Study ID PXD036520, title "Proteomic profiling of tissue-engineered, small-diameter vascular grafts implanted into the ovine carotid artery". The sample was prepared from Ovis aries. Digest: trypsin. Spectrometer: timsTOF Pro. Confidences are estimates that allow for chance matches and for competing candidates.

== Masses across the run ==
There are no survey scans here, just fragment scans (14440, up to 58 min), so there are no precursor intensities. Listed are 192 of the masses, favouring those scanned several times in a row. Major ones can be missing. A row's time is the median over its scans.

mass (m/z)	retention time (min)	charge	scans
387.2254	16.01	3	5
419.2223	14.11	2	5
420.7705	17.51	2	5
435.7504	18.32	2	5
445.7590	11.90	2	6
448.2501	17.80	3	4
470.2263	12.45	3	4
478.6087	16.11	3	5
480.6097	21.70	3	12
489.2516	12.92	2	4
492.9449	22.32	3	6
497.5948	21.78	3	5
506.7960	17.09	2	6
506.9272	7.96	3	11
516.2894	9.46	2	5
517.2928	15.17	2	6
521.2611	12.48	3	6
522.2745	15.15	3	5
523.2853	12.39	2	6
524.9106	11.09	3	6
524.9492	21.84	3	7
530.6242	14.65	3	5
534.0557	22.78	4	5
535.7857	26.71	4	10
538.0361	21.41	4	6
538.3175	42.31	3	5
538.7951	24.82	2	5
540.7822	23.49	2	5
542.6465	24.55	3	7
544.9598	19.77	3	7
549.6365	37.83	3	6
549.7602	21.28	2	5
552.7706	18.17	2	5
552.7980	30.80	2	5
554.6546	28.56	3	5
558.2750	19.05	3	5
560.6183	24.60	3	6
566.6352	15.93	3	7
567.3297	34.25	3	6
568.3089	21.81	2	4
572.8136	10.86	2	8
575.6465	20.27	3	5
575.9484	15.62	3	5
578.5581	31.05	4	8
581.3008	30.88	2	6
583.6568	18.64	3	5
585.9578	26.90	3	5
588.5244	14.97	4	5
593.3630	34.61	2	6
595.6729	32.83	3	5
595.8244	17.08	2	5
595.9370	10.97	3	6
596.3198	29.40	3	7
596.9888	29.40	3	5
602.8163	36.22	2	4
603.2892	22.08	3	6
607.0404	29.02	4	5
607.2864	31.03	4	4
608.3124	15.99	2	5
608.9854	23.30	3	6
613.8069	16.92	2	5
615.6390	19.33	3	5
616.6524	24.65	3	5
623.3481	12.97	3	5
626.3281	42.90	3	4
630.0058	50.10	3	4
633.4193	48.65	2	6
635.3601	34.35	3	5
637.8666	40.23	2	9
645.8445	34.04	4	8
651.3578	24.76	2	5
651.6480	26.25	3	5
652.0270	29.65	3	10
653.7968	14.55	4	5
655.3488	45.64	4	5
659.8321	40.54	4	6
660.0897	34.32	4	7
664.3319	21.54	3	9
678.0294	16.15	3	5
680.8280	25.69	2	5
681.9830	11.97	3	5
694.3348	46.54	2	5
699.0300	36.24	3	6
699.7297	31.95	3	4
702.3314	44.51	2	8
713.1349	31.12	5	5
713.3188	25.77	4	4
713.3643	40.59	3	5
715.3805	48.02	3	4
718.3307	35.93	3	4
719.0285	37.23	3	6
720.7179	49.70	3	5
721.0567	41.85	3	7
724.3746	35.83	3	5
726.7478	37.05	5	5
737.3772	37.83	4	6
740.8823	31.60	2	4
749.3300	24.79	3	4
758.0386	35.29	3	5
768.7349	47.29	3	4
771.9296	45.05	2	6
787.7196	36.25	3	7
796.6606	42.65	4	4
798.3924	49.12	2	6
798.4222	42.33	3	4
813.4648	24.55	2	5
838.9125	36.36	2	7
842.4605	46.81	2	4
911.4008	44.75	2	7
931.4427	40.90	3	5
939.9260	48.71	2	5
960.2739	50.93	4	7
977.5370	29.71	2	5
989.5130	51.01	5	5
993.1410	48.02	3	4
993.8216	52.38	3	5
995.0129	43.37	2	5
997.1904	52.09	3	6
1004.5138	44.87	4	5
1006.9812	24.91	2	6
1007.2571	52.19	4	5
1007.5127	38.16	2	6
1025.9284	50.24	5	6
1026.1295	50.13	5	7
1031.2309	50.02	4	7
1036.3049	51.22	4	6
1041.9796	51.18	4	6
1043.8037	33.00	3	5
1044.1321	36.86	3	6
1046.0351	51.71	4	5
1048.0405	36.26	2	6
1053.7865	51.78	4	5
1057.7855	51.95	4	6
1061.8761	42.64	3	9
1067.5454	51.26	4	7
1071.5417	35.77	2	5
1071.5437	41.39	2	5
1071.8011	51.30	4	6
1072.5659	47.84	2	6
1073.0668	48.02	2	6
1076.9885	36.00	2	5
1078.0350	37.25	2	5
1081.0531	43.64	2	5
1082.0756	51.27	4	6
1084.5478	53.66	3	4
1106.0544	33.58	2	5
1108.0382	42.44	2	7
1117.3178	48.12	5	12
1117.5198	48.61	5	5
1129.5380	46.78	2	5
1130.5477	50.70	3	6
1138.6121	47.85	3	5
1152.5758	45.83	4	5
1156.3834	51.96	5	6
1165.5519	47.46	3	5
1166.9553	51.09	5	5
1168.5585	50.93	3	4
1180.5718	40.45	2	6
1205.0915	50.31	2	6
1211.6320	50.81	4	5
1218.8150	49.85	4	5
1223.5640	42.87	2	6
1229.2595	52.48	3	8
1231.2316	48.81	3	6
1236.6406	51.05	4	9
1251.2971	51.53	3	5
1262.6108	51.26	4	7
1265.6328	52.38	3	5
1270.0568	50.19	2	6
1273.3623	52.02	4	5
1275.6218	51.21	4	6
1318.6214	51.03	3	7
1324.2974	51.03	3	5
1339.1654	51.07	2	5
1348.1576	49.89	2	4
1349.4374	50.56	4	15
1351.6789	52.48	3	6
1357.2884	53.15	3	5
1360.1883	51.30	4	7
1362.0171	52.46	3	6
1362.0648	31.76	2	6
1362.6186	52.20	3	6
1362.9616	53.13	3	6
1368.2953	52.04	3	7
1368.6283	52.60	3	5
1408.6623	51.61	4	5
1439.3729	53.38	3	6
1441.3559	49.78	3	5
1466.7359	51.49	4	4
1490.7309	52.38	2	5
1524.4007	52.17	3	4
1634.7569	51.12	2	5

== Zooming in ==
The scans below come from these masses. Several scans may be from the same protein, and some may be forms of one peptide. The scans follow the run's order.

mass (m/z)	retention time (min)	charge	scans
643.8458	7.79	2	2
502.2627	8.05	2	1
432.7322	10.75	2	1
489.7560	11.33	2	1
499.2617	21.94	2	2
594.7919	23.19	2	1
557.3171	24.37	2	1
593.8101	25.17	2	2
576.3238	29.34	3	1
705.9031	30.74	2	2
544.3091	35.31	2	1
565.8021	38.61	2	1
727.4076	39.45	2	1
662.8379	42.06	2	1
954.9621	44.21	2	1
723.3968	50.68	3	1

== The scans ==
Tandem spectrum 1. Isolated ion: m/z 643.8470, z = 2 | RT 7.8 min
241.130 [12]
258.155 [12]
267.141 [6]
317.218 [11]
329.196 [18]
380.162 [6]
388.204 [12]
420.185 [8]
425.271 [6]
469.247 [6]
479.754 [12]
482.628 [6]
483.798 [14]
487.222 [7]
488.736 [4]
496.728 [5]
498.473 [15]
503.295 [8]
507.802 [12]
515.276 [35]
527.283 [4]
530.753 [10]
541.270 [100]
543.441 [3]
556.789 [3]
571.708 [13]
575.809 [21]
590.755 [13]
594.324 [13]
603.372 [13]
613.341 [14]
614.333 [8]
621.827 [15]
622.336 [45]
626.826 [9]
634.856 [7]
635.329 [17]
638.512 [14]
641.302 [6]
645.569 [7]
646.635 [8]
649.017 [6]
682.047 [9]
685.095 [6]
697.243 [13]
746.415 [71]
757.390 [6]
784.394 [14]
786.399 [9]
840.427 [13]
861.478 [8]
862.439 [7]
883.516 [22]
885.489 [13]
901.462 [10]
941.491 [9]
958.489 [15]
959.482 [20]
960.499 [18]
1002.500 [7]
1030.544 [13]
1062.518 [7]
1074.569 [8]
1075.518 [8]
Possible sequences:
  TRAPDGSVVTQR	90%
Source protein: Pyridoxal kinase (PDXK, P82197)
Identified fragments: 241.130 is b2-17; 258.155 is b2; 329.196 is b3; 479.754 is y9(2+); 503.295 is y4; 515.276 is y10(2+); 541.270 is b5; 556.789 is b11(2+); 635.329 is p-17(2+); 746.415 is y7; 784.394 is b8; 958.489 is y9

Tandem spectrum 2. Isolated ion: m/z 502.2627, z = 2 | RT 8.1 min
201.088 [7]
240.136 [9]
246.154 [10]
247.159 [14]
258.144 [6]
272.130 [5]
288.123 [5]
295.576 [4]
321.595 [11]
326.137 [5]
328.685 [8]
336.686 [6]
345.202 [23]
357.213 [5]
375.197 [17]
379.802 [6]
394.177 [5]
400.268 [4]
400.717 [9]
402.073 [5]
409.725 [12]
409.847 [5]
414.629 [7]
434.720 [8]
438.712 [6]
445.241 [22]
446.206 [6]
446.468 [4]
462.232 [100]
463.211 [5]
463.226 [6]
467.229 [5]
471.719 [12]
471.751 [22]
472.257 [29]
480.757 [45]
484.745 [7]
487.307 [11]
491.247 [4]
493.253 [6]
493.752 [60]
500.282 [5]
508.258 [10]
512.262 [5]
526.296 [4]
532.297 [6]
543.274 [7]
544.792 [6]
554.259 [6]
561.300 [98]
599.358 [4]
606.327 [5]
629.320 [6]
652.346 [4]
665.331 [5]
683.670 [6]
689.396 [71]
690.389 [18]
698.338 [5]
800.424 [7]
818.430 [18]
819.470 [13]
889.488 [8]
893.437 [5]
Possible sequences:
  TSQKPSEAR	90%
Source protein: Dynein axonemal light chain 1 (JEQ12_018452, A0A6P3E811)
Identified fragments: 246.154 is y2; 375.197 is y3; 445.241 is b4; 462.232 is y4; 493.253 is p-18(2+); 493.752 is p-17(2+); 629.320 is b6

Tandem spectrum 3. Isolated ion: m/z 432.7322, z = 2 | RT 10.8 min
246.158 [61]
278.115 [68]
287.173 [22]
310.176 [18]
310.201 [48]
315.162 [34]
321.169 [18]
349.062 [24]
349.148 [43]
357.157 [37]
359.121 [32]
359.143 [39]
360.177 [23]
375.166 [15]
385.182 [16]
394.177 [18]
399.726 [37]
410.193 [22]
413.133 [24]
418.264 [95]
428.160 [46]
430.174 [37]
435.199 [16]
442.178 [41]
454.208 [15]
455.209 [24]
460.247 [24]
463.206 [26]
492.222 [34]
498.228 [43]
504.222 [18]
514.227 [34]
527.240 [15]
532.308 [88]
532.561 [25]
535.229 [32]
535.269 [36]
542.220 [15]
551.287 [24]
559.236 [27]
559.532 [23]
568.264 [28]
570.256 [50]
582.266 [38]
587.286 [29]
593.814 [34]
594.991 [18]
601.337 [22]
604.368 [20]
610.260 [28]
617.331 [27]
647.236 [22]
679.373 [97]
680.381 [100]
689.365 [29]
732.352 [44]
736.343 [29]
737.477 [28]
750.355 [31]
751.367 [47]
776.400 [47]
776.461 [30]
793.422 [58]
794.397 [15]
Possible sequences:
  ANFNSIAK	98%
Source protein: Abhydrolase domain containing 11 (ABHD11, A0AC11C9R9)
Identified fragments: 418.264 is y4; 430.174 is b4-17; 532.308 is y5; 679.373 is y6; 776.400 is y7-17; 793.422 is y7

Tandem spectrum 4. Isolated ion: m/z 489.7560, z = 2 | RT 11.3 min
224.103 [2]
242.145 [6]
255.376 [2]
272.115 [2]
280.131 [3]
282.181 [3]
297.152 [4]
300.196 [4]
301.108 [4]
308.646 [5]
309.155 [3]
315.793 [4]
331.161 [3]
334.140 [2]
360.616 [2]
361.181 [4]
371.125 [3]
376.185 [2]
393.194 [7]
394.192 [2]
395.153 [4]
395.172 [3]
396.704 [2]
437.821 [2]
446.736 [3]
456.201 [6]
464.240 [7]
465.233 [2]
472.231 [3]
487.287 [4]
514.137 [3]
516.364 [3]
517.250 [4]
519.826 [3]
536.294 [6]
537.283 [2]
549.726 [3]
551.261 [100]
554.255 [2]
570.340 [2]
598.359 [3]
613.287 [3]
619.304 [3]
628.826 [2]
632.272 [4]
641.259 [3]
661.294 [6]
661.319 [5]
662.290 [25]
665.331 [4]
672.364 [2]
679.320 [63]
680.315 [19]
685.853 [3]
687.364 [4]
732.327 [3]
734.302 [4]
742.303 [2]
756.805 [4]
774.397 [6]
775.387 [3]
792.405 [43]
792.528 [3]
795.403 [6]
Possible sequences:
  SVIQSASMR	99%
Source protein: Abhydrolase domain containing 11 (ABHD11, A0AC11C9R9)
Identified fragments: 224.103 is y4-17(2+); 282.181 is b3-18; 300.196 is b3; 331.161 is y6-18(2+); 393.194 is y3; 396.704 is y7(2+); 551.261 is y5; 661.319 is y6-18; 662.290 is y6-17; 679.320 is y6; 774.397 is y7-18; 775.387 is y7-17; 792.405 is y7

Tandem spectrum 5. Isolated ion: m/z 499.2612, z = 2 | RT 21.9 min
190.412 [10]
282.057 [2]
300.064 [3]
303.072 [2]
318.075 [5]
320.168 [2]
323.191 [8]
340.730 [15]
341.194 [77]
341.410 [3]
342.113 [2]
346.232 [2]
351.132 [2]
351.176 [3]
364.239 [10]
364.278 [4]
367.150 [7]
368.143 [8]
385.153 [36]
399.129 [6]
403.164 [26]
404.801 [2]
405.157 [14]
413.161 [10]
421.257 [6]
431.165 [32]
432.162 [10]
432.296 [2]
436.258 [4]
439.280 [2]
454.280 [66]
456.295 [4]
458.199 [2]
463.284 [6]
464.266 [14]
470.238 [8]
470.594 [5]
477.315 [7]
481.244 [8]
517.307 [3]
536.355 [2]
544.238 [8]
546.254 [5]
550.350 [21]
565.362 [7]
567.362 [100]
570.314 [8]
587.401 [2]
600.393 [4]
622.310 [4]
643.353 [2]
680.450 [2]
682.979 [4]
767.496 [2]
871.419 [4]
Possible sequences:
  C(pyrocam)SSILIHGK	30%
Source protein: Sodium/potassium-transporting ATPase subunit alpha-1 (ATP1A1, P04074), if the peptide is right
Identified fragments: 300.064 is b3-18; 318.075 is b3; 340.730 is y6(2+); 341.194 is y3; 364.239 is internal-LIH; 403.164 is a4; 421.257 is internal-LIHG; 431.165 is b4; 454.280 is y4; 544.238 is b5; 567.362 is y5; 680.450 is y6

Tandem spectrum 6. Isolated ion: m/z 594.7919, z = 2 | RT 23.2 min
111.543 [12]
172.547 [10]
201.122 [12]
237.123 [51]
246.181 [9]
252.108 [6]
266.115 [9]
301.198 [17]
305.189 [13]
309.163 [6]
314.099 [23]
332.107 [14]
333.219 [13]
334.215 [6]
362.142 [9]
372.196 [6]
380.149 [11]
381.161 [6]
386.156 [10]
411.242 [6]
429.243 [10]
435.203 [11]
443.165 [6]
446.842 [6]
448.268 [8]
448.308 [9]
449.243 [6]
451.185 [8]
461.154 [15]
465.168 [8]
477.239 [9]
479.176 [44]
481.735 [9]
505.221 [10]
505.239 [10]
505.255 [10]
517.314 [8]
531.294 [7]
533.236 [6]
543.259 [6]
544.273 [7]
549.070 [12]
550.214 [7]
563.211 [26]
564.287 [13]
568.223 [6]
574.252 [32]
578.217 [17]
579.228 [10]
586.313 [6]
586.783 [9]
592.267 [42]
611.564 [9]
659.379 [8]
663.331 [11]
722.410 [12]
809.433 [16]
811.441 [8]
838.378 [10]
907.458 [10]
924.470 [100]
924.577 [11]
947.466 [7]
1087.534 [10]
Possible sequences:
  TYDSEFLVSK	99%
Source protein: Uncharacterized protein (A0AC11BDH1)
Identified fragments: 237.123 is a2; 314.099 is internal-DSE-18; 332.107 is internal-DSE; 333.219 is y3; 380.149 is b3; 477.239 is internal-SEFL; 479.176 is internal-DSEF; 544.273 is y9(2+); 578.217 is b5-18; 722.410 is y6; 809.433 is y7; 838.378 is b7-18; 907.458 is y8-17; 924.470 is y8; 1087.534 is y9

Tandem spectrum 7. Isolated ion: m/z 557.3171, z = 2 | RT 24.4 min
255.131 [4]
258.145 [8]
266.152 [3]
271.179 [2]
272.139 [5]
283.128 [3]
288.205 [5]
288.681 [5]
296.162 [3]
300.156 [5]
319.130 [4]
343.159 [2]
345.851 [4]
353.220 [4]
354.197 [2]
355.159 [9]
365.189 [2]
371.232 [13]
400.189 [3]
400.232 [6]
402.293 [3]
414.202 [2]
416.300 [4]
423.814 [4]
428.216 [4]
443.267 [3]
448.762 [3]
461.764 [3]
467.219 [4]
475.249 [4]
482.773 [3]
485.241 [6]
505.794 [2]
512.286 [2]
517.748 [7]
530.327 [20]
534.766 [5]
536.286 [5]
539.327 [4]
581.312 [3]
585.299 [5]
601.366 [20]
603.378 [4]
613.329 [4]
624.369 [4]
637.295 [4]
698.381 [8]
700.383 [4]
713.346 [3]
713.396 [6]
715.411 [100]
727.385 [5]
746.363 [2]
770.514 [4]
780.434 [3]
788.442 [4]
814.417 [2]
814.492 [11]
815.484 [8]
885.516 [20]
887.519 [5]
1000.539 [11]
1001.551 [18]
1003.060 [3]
Possible sequences:
  IDAVNAEIIR	99%
Source protein: Mitochondrial-processing peptidase subunit beta (JEQ12_015459, A0A836A4X3)
Identified fragments: 271.179 is y2-17; 288.205 is y2; 300.156 is b3; 414.202 is internal-VNAE; 428.216 is internal-NAEI; 443.267 is y8(2+); 530.327 is y4; 601.366 is y5; 698.381 is y6-17; 713.346 is b7; 715.411 is y6; 814.492 is y7; 885.516 is y8; 1000.539 is y9

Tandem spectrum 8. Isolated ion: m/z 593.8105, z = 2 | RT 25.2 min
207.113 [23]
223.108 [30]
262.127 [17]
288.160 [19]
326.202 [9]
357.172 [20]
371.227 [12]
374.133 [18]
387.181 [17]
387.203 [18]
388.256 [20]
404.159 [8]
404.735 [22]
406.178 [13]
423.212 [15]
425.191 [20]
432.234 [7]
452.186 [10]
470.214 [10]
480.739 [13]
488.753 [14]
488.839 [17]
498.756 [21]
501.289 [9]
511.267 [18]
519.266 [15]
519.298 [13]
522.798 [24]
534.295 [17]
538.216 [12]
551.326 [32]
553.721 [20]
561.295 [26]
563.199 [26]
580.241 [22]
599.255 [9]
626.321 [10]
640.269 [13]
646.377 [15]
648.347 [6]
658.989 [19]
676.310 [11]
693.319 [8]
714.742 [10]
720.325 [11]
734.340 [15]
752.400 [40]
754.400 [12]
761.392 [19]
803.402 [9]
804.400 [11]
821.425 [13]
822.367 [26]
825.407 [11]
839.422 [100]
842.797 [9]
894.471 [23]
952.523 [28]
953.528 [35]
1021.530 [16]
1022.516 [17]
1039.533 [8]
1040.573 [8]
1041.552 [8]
Possible sequences:
  FSISSNYQLK	99%
Source protein: Uncharacterized protein (A0AC11BDH1)
Identified fragments: 207.113 is a2; 371.227 is y3-17; 388.256 is y3; 511.267 is y9-18(2+); 534.295 is y4-17; 551.326 is y4; 648.347 is y5-17; 752.400 is y6; 821.425 is y7-18; 839.422 is y7; 952.523 is y8; 1021.530 is y9-18; 1022.516 is y9-17; 1039.533 is y9

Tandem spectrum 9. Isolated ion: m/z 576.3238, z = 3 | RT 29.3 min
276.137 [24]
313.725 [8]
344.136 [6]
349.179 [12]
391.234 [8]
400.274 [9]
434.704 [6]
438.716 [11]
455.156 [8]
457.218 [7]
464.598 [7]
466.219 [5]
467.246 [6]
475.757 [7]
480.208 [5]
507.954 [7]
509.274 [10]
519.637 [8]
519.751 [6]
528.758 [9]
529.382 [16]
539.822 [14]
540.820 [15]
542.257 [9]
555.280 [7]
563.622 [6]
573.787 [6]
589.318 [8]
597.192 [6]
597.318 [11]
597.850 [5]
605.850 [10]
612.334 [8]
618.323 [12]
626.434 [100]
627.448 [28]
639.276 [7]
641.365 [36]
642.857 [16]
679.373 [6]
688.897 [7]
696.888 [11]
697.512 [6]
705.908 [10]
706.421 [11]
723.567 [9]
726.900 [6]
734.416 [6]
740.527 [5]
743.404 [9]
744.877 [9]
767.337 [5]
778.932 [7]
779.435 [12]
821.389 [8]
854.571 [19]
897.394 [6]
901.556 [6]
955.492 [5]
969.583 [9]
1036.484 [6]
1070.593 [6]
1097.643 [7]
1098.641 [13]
Possible sequences:
  AVFQANQDNLPILKR	90%
Source protein: Sodium/potassium-transporting ATPase subunit alpha-1 (ATP1A1, P04074)
Identified fragments: 313.725 is y5(2+); 529.382 is y4; 539.822 is y9-18(2+); 605.850 is y10(2+); 626.434 is y5; 641.365 is y11(2+); 696.888 is y12-17(2+); 778.932 is y13(2+); 779.435 is y13(2+) isotope

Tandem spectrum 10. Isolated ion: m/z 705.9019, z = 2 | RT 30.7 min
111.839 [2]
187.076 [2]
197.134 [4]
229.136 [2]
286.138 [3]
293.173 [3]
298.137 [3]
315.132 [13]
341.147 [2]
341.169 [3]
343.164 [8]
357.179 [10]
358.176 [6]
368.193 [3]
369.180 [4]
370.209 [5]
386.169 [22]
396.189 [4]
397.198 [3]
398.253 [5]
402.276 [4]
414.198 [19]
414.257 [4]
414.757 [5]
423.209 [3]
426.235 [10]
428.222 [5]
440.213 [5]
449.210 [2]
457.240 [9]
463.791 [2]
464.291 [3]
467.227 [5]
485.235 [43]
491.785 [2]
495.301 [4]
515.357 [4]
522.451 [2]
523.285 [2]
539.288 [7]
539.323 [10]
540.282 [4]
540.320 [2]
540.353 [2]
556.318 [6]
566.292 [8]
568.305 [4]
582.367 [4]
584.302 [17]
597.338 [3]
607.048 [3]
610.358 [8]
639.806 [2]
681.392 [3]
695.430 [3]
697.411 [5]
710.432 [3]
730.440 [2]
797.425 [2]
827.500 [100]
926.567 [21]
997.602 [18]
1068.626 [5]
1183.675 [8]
Possible sequences:
  GAVDAAVPTNIIAAK	99%
Source protein: ATPase H+ transporting V1 subunit H (ATP6V1H, A0AC11CP08)
Identified fragments: 286.138 is internal-AVD; 343.164 is b4; 357.179 is internal-AVDA; 396.189 is b5-18; 402.276 is y4; 414.198 is b5; 414.257 is y8(2+); 426.235 is internal-PTNI; 457.240 is a6; 463.791 is y9(2+); 467.227 is b6-18; 485.235 is b6; 515.357 is y5; 539.323 is internal-PTNII; 566.292 is b7-18; 584.302 is b7; 610.358 is internal-PTNIIA; 730.440 is y7; 827.500 is y8; 926.567 is y9; 997.602 is y10; 1068.626 is y11; 1183.675 is y12

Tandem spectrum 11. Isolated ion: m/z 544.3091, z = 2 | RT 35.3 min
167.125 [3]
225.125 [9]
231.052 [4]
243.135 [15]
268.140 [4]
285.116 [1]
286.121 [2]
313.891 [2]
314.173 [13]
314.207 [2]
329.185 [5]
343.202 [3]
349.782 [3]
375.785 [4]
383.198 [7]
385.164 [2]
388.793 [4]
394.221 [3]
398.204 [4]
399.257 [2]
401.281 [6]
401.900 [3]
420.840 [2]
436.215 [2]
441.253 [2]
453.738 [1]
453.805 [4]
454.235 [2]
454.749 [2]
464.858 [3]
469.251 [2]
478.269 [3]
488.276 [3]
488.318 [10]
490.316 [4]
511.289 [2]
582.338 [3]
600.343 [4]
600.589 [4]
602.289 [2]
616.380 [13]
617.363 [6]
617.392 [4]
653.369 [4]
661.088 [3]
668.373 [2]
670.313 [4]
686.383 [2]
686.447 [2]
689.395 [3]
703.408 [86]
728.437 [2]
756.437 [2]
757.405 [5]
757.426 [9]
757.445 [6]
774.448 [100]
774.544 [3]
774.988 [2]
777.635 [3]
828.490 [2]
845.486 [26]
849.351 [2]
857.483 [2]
Possible sequences:
  (ac)-SLAASQSLLR	99%
Source protein: Sterol carrier protein 2 (SCP2, A0AC11D1M2)
Identified fragments: 225.125 is b2-18; 243.135 is b2; 314.173 is b3; 314.207 is internal-SLL; 329.185 is internal-QSL; 343.202 is y6-18(2+); 401.281 is y3; 454.235 is b5-18; 488.318 is y4; 616.380 is y5; 670.313 is b7-17; 686.383 is y6-17; 703.408 is y6; 756.437 is y7-18; 757.426 is y7-17; 774.448 is y7; 845.486 is y8

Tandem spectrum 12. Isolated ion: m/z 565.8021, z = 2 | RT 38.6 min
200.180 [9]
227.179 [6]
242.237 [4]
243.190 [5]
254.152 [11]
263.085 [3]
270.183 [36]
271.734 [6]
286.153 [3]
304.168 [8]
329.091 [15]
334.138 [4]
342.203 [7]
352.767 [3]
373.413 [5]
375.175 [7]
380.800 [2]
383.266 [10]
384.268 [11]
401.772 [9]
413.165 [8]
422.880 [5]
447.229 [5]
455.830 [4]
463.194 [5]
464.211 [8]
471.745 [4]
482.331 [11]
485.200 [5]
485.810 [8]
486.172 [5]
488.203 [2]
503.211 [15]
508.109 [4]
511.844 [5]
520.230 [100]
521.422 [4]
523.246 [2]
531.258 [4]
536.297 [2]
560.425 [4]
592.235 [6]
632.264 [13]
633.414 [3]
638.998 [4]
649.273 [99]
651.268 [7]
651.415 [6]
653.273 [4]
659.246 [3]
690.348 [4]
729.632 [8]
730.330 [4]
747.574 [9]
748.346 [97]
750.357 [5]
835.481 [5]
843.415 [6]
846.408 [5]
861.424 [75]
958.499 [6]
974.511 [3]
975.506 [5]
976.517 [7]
Possible sequences:
  (carb)-LIIVEGC(cam)QR	85%
Source protein: Sodium/potassium-transporting ATPase subunit alpha-1 (ATP1A1, P04074)
Identified fragments: 270.183 is b2; 286.153 is y2-17; 342.203 is internal-IVE; 383.266 is b3; 482.331 is b4; 520.230 is y4; 649.273 is y5; 730.330 is y6-18; 748.346 is y6; 843.415 is y7-18; 861.424 is y7; 974.511 is y8

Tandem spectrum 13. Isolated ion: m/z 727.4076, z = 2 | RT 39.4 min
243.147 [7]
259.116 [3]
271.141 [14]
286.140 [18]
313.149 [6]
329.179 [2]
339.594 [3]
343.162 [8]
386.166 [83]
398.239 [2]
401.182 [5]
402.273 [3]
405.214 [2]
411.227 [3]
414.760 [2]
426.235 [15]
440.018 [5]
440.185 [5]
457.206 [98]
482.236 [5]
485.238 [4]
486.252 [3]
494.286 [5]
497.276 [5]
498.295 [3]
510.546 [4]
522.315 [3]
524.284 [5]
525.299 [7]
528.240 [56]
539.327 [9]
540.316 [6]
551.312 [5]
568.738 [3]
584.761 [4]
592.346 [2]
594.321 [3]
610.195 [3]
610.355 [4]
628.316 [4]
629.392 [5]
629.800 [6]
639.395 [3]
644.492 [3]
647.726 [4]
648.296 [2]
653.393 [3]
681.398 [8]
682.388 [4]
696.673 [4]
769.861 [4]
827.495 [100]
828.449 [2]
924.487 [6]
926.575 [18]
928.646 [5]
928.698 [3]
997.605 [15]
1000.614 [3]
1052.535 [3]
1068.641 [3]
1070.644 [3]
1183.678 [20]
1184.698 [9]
Against scan 10, this peptide measures about 43.01 Da heavier. The peaks in common include that scan's y4, y8, y9, y10, y11 and y12. Moved by the same mass: that scan's b4 to 386.166, b5 to 457.206, b6 to 528.240.
Possible sequences:
  (carb)-GAVDAAVPTNIIAAK	90%
Source protein: ATPase H+ transporting V1 subunit H (ATP6V1H, A0AC11CP08)
Identified fragments: 243.147 is a3; 271.141 is b3; 286.140 is internal-AVD; 313.149 is internal-PTN; 386.166 is b4; 402.273 is y4; 426.235 is internal-PTNI; 457.206 is b5; 528.240 is b6; 592.346 is y12(2+); 610.355 is internal-PTNIIA; 629.392 is y6; 827.495 is y8; 926.575 is y9; 997.605 is y10; 1052.535 is b11; 1068.641 is y11; 1183.678 is y12

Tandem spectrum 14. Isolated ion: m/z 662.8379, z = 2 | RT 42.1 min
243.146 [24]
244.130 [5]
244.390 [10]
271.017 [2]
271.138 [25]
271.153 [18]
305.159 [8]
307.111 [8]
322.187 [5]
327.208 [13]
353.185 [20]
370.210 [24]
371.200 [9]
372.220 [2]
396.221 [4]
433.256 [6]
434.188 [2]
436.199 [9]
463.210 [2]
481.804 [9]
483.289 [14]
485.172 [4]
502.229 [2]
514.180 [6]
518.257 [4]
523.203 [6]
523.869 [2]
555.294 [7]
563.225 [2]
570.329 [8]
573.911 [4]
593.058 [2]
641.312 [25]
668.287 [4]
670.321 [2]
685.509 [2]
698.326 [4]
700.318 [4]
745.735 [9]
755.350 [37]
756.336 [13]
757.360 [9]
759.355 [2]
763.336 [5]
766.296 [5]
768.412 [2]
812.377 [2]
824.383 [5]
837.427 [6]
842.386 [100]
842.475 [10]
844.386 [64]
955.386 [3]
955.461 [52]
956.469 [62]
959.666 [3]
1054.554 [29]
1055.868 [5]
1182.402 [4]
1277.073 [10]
Possible sequences:
  (carb)-NIVLSGGSTMFR	80%
Source protein: Uncharacterized protein (JEQ12_009660, A0A6P3YG29), if the peptide is right
Identified fragments: 243.146 is a2; 271.138 is b2; 305.159 is y2-17; 322.187 is y2; 353.185 is b3-17; 370.210 is b3; 436.199 is y3-17; 483.289 is b4; 570.329 is b5; 641.312 is y5; 698.326 is y6; 755.350 is y7; 824.383 is y8-18; 842.386 is y8; 955.461 is y9; 956.469 is y9 isotope; 1054.554 is y10

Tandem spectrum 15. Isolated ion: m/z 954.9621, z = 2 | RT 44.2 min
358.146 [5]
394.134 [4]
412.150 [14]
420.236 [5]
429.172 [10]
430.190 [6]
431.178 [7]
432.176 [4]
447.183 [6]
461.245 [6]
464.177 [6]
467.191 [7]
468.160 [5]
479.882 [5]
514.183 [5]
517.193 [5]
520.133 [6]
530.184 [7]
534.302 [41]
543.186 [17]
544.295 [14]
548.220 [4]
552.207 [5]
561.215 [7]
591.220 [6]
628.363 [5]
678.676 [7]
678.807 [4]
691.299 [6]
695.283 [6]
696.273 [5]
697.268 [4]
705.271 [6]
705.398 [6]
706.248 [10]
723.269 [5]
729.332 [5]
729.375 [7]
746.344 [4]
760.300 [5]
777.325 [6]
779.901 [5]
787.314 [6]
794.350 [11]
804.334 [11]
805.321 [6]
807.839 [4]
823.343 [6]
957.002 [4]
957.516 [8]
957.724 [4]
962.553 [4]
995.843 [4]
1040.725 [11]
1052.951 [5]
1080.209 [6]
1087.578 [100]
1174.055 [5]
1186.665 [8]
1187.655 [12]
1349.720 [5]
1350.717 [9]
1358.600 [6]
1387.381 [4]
Possible sequences:
  NGEGAMYVPDDLLPVYR	90%
Source protein: Pyridoxal kinase (PDXK, P82197)
Identified fragments: 412.150 is b5-17; 429.172 is b5; 534.302 is y4; 543.186 is b6-17; 544.295 is y9(2+); 695.283 is a7; 705.271 is b7-18; 706.248 is b7-17; 723.269 is b7; 804.334 is b8-18; 805.321 is b8-17; 1087.578 is y9; 1186.665 is y10; 1349.720 is y11; 1358.600 is b13-17

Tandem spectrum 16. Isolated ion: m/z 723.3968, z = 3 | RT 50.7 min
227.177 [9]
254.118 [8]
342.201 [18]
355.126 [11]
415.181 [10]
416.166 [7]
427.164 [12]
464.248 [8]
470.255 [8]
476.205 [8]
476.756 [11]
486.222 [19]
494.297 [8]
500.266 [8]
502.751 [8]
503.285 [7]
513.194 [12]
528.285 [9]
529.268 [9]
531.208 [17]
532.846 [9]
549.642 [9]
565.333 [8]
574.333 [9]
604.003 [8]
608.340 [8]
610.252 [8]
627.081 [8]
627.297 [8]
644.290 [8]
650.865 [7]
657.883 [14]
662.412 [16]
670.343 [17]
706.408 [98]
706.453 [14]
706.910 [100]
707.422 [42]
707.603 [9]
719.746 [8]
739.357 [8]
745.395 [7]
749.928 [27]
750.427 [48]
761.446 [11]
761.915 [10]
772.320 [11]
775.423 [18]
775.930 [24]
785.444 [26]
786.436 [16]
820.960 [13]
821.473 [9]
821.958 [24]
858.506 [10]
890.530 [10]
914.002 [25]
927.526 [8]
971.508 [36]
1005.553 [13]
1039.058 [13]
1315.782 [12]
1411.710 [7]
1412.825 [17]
Possible sequences:
  LLDGEAASPPLVFLHGLFGSK	99%
Source protein: Abhydrolase domain containing 11 (ABHD11, A0AC11C9R9)
Identified fragments: 227.177 is b2; 342.201 is b3; 415.181 is internal-LDGE; 503.285 is y9(2+); 608.340 is y6; 657.883 is y12(2+); 670.343 is b7; 706.408 is y13(2+); 706.910 is y13(2+) isotope; 707.422 is internal-PLVFLH; 739.357 is b8-18; 745.395 is y7; 749.928 is y14(2+); 750.427 is y14(2+) isotope; 785.444 is y15(2+); 820.960 is y16(2+); 914.002 is y18(2+); 971.508 is y19(2+); 1005.553 is y9

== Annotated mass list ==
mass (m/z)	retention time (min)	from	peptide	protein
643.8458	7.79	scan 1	TRAPDGSVVTQR	PDXK
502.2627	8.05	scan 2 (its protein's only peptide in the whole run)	TSQKPSEAR	Dynein axonemal light chain 1 (A0A6P3E811) (rests on one peptide)
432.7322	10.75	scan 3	ANFNSIAK	ABHD11
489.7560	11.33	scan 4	SVIQSASMR	ABHD11
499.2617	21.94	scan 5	C(pyrocam)SSILIHGK (only a guess)	ATP1A1, if the peptide is right
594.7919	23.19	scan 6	TYDSEFLVSK	Uncharacterized protein (A0AC11BDH1)
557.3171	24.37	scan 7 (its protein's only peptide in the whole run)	IDAVNAEIIR	Mitochondrial-processing peptidase subunit beta (A0A836A4X3) (rests on one peptide)
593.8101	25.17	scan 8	FSISSNYQLK	Uncharacterized protein (A0AC11BDH1)
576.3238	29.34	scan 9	AVFQANQDNLPILKR	ATP1A1
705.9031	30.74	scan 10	GAVDAAVPTNIIAAK	ATP6V1H
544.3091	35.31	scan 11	(ac)-SLAASQSLLR	SCP2
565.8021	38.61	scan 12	(carb)-LIIVEGC(cam)QR	ATP1A1
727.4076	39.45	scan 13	(carb)-GAVDAAVPTNIIAAK	ATP6V1H
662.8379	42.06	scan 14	(carb)-NIVLSGGSTMFR (uncertain)	Uncharacterized protein (A0A6P3YG29), if the peptide is right
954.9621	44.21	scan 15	NGEGAMYVPDDLLPVYR	PDXK
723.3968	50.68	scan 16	LLDGEAASPPLVFLHGLFGSK	ABHD11

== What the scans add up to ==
- Scans 1 and 15: 2 peptides of Pyridoxal kinase (PDXK, P82197). These scans cover residues 121-137 and 207-218 of its 312 residues.
- Scans 3, 4 and 16: 3 peptides of Abhydrolase domain containing 11 (ABHD11, A0AC11C9R9). These scans cover residues 79-107 and 228-236 of its 335 residues.
- Scans 6 and 8: 2 peptides of Uncharacterized protein (A0AC11BDH1). These scans cover residues 282-291 and 371-380 of its 475 residues.
- Scans 9 and 12: 2 peptides of Sodium/potassium-transporting ATPase subunit alpha-1 (ATP1A1, P04074). These scans cover residues 429-443 and 697-705 of its 1021 residues. Scan 5 may belong here too.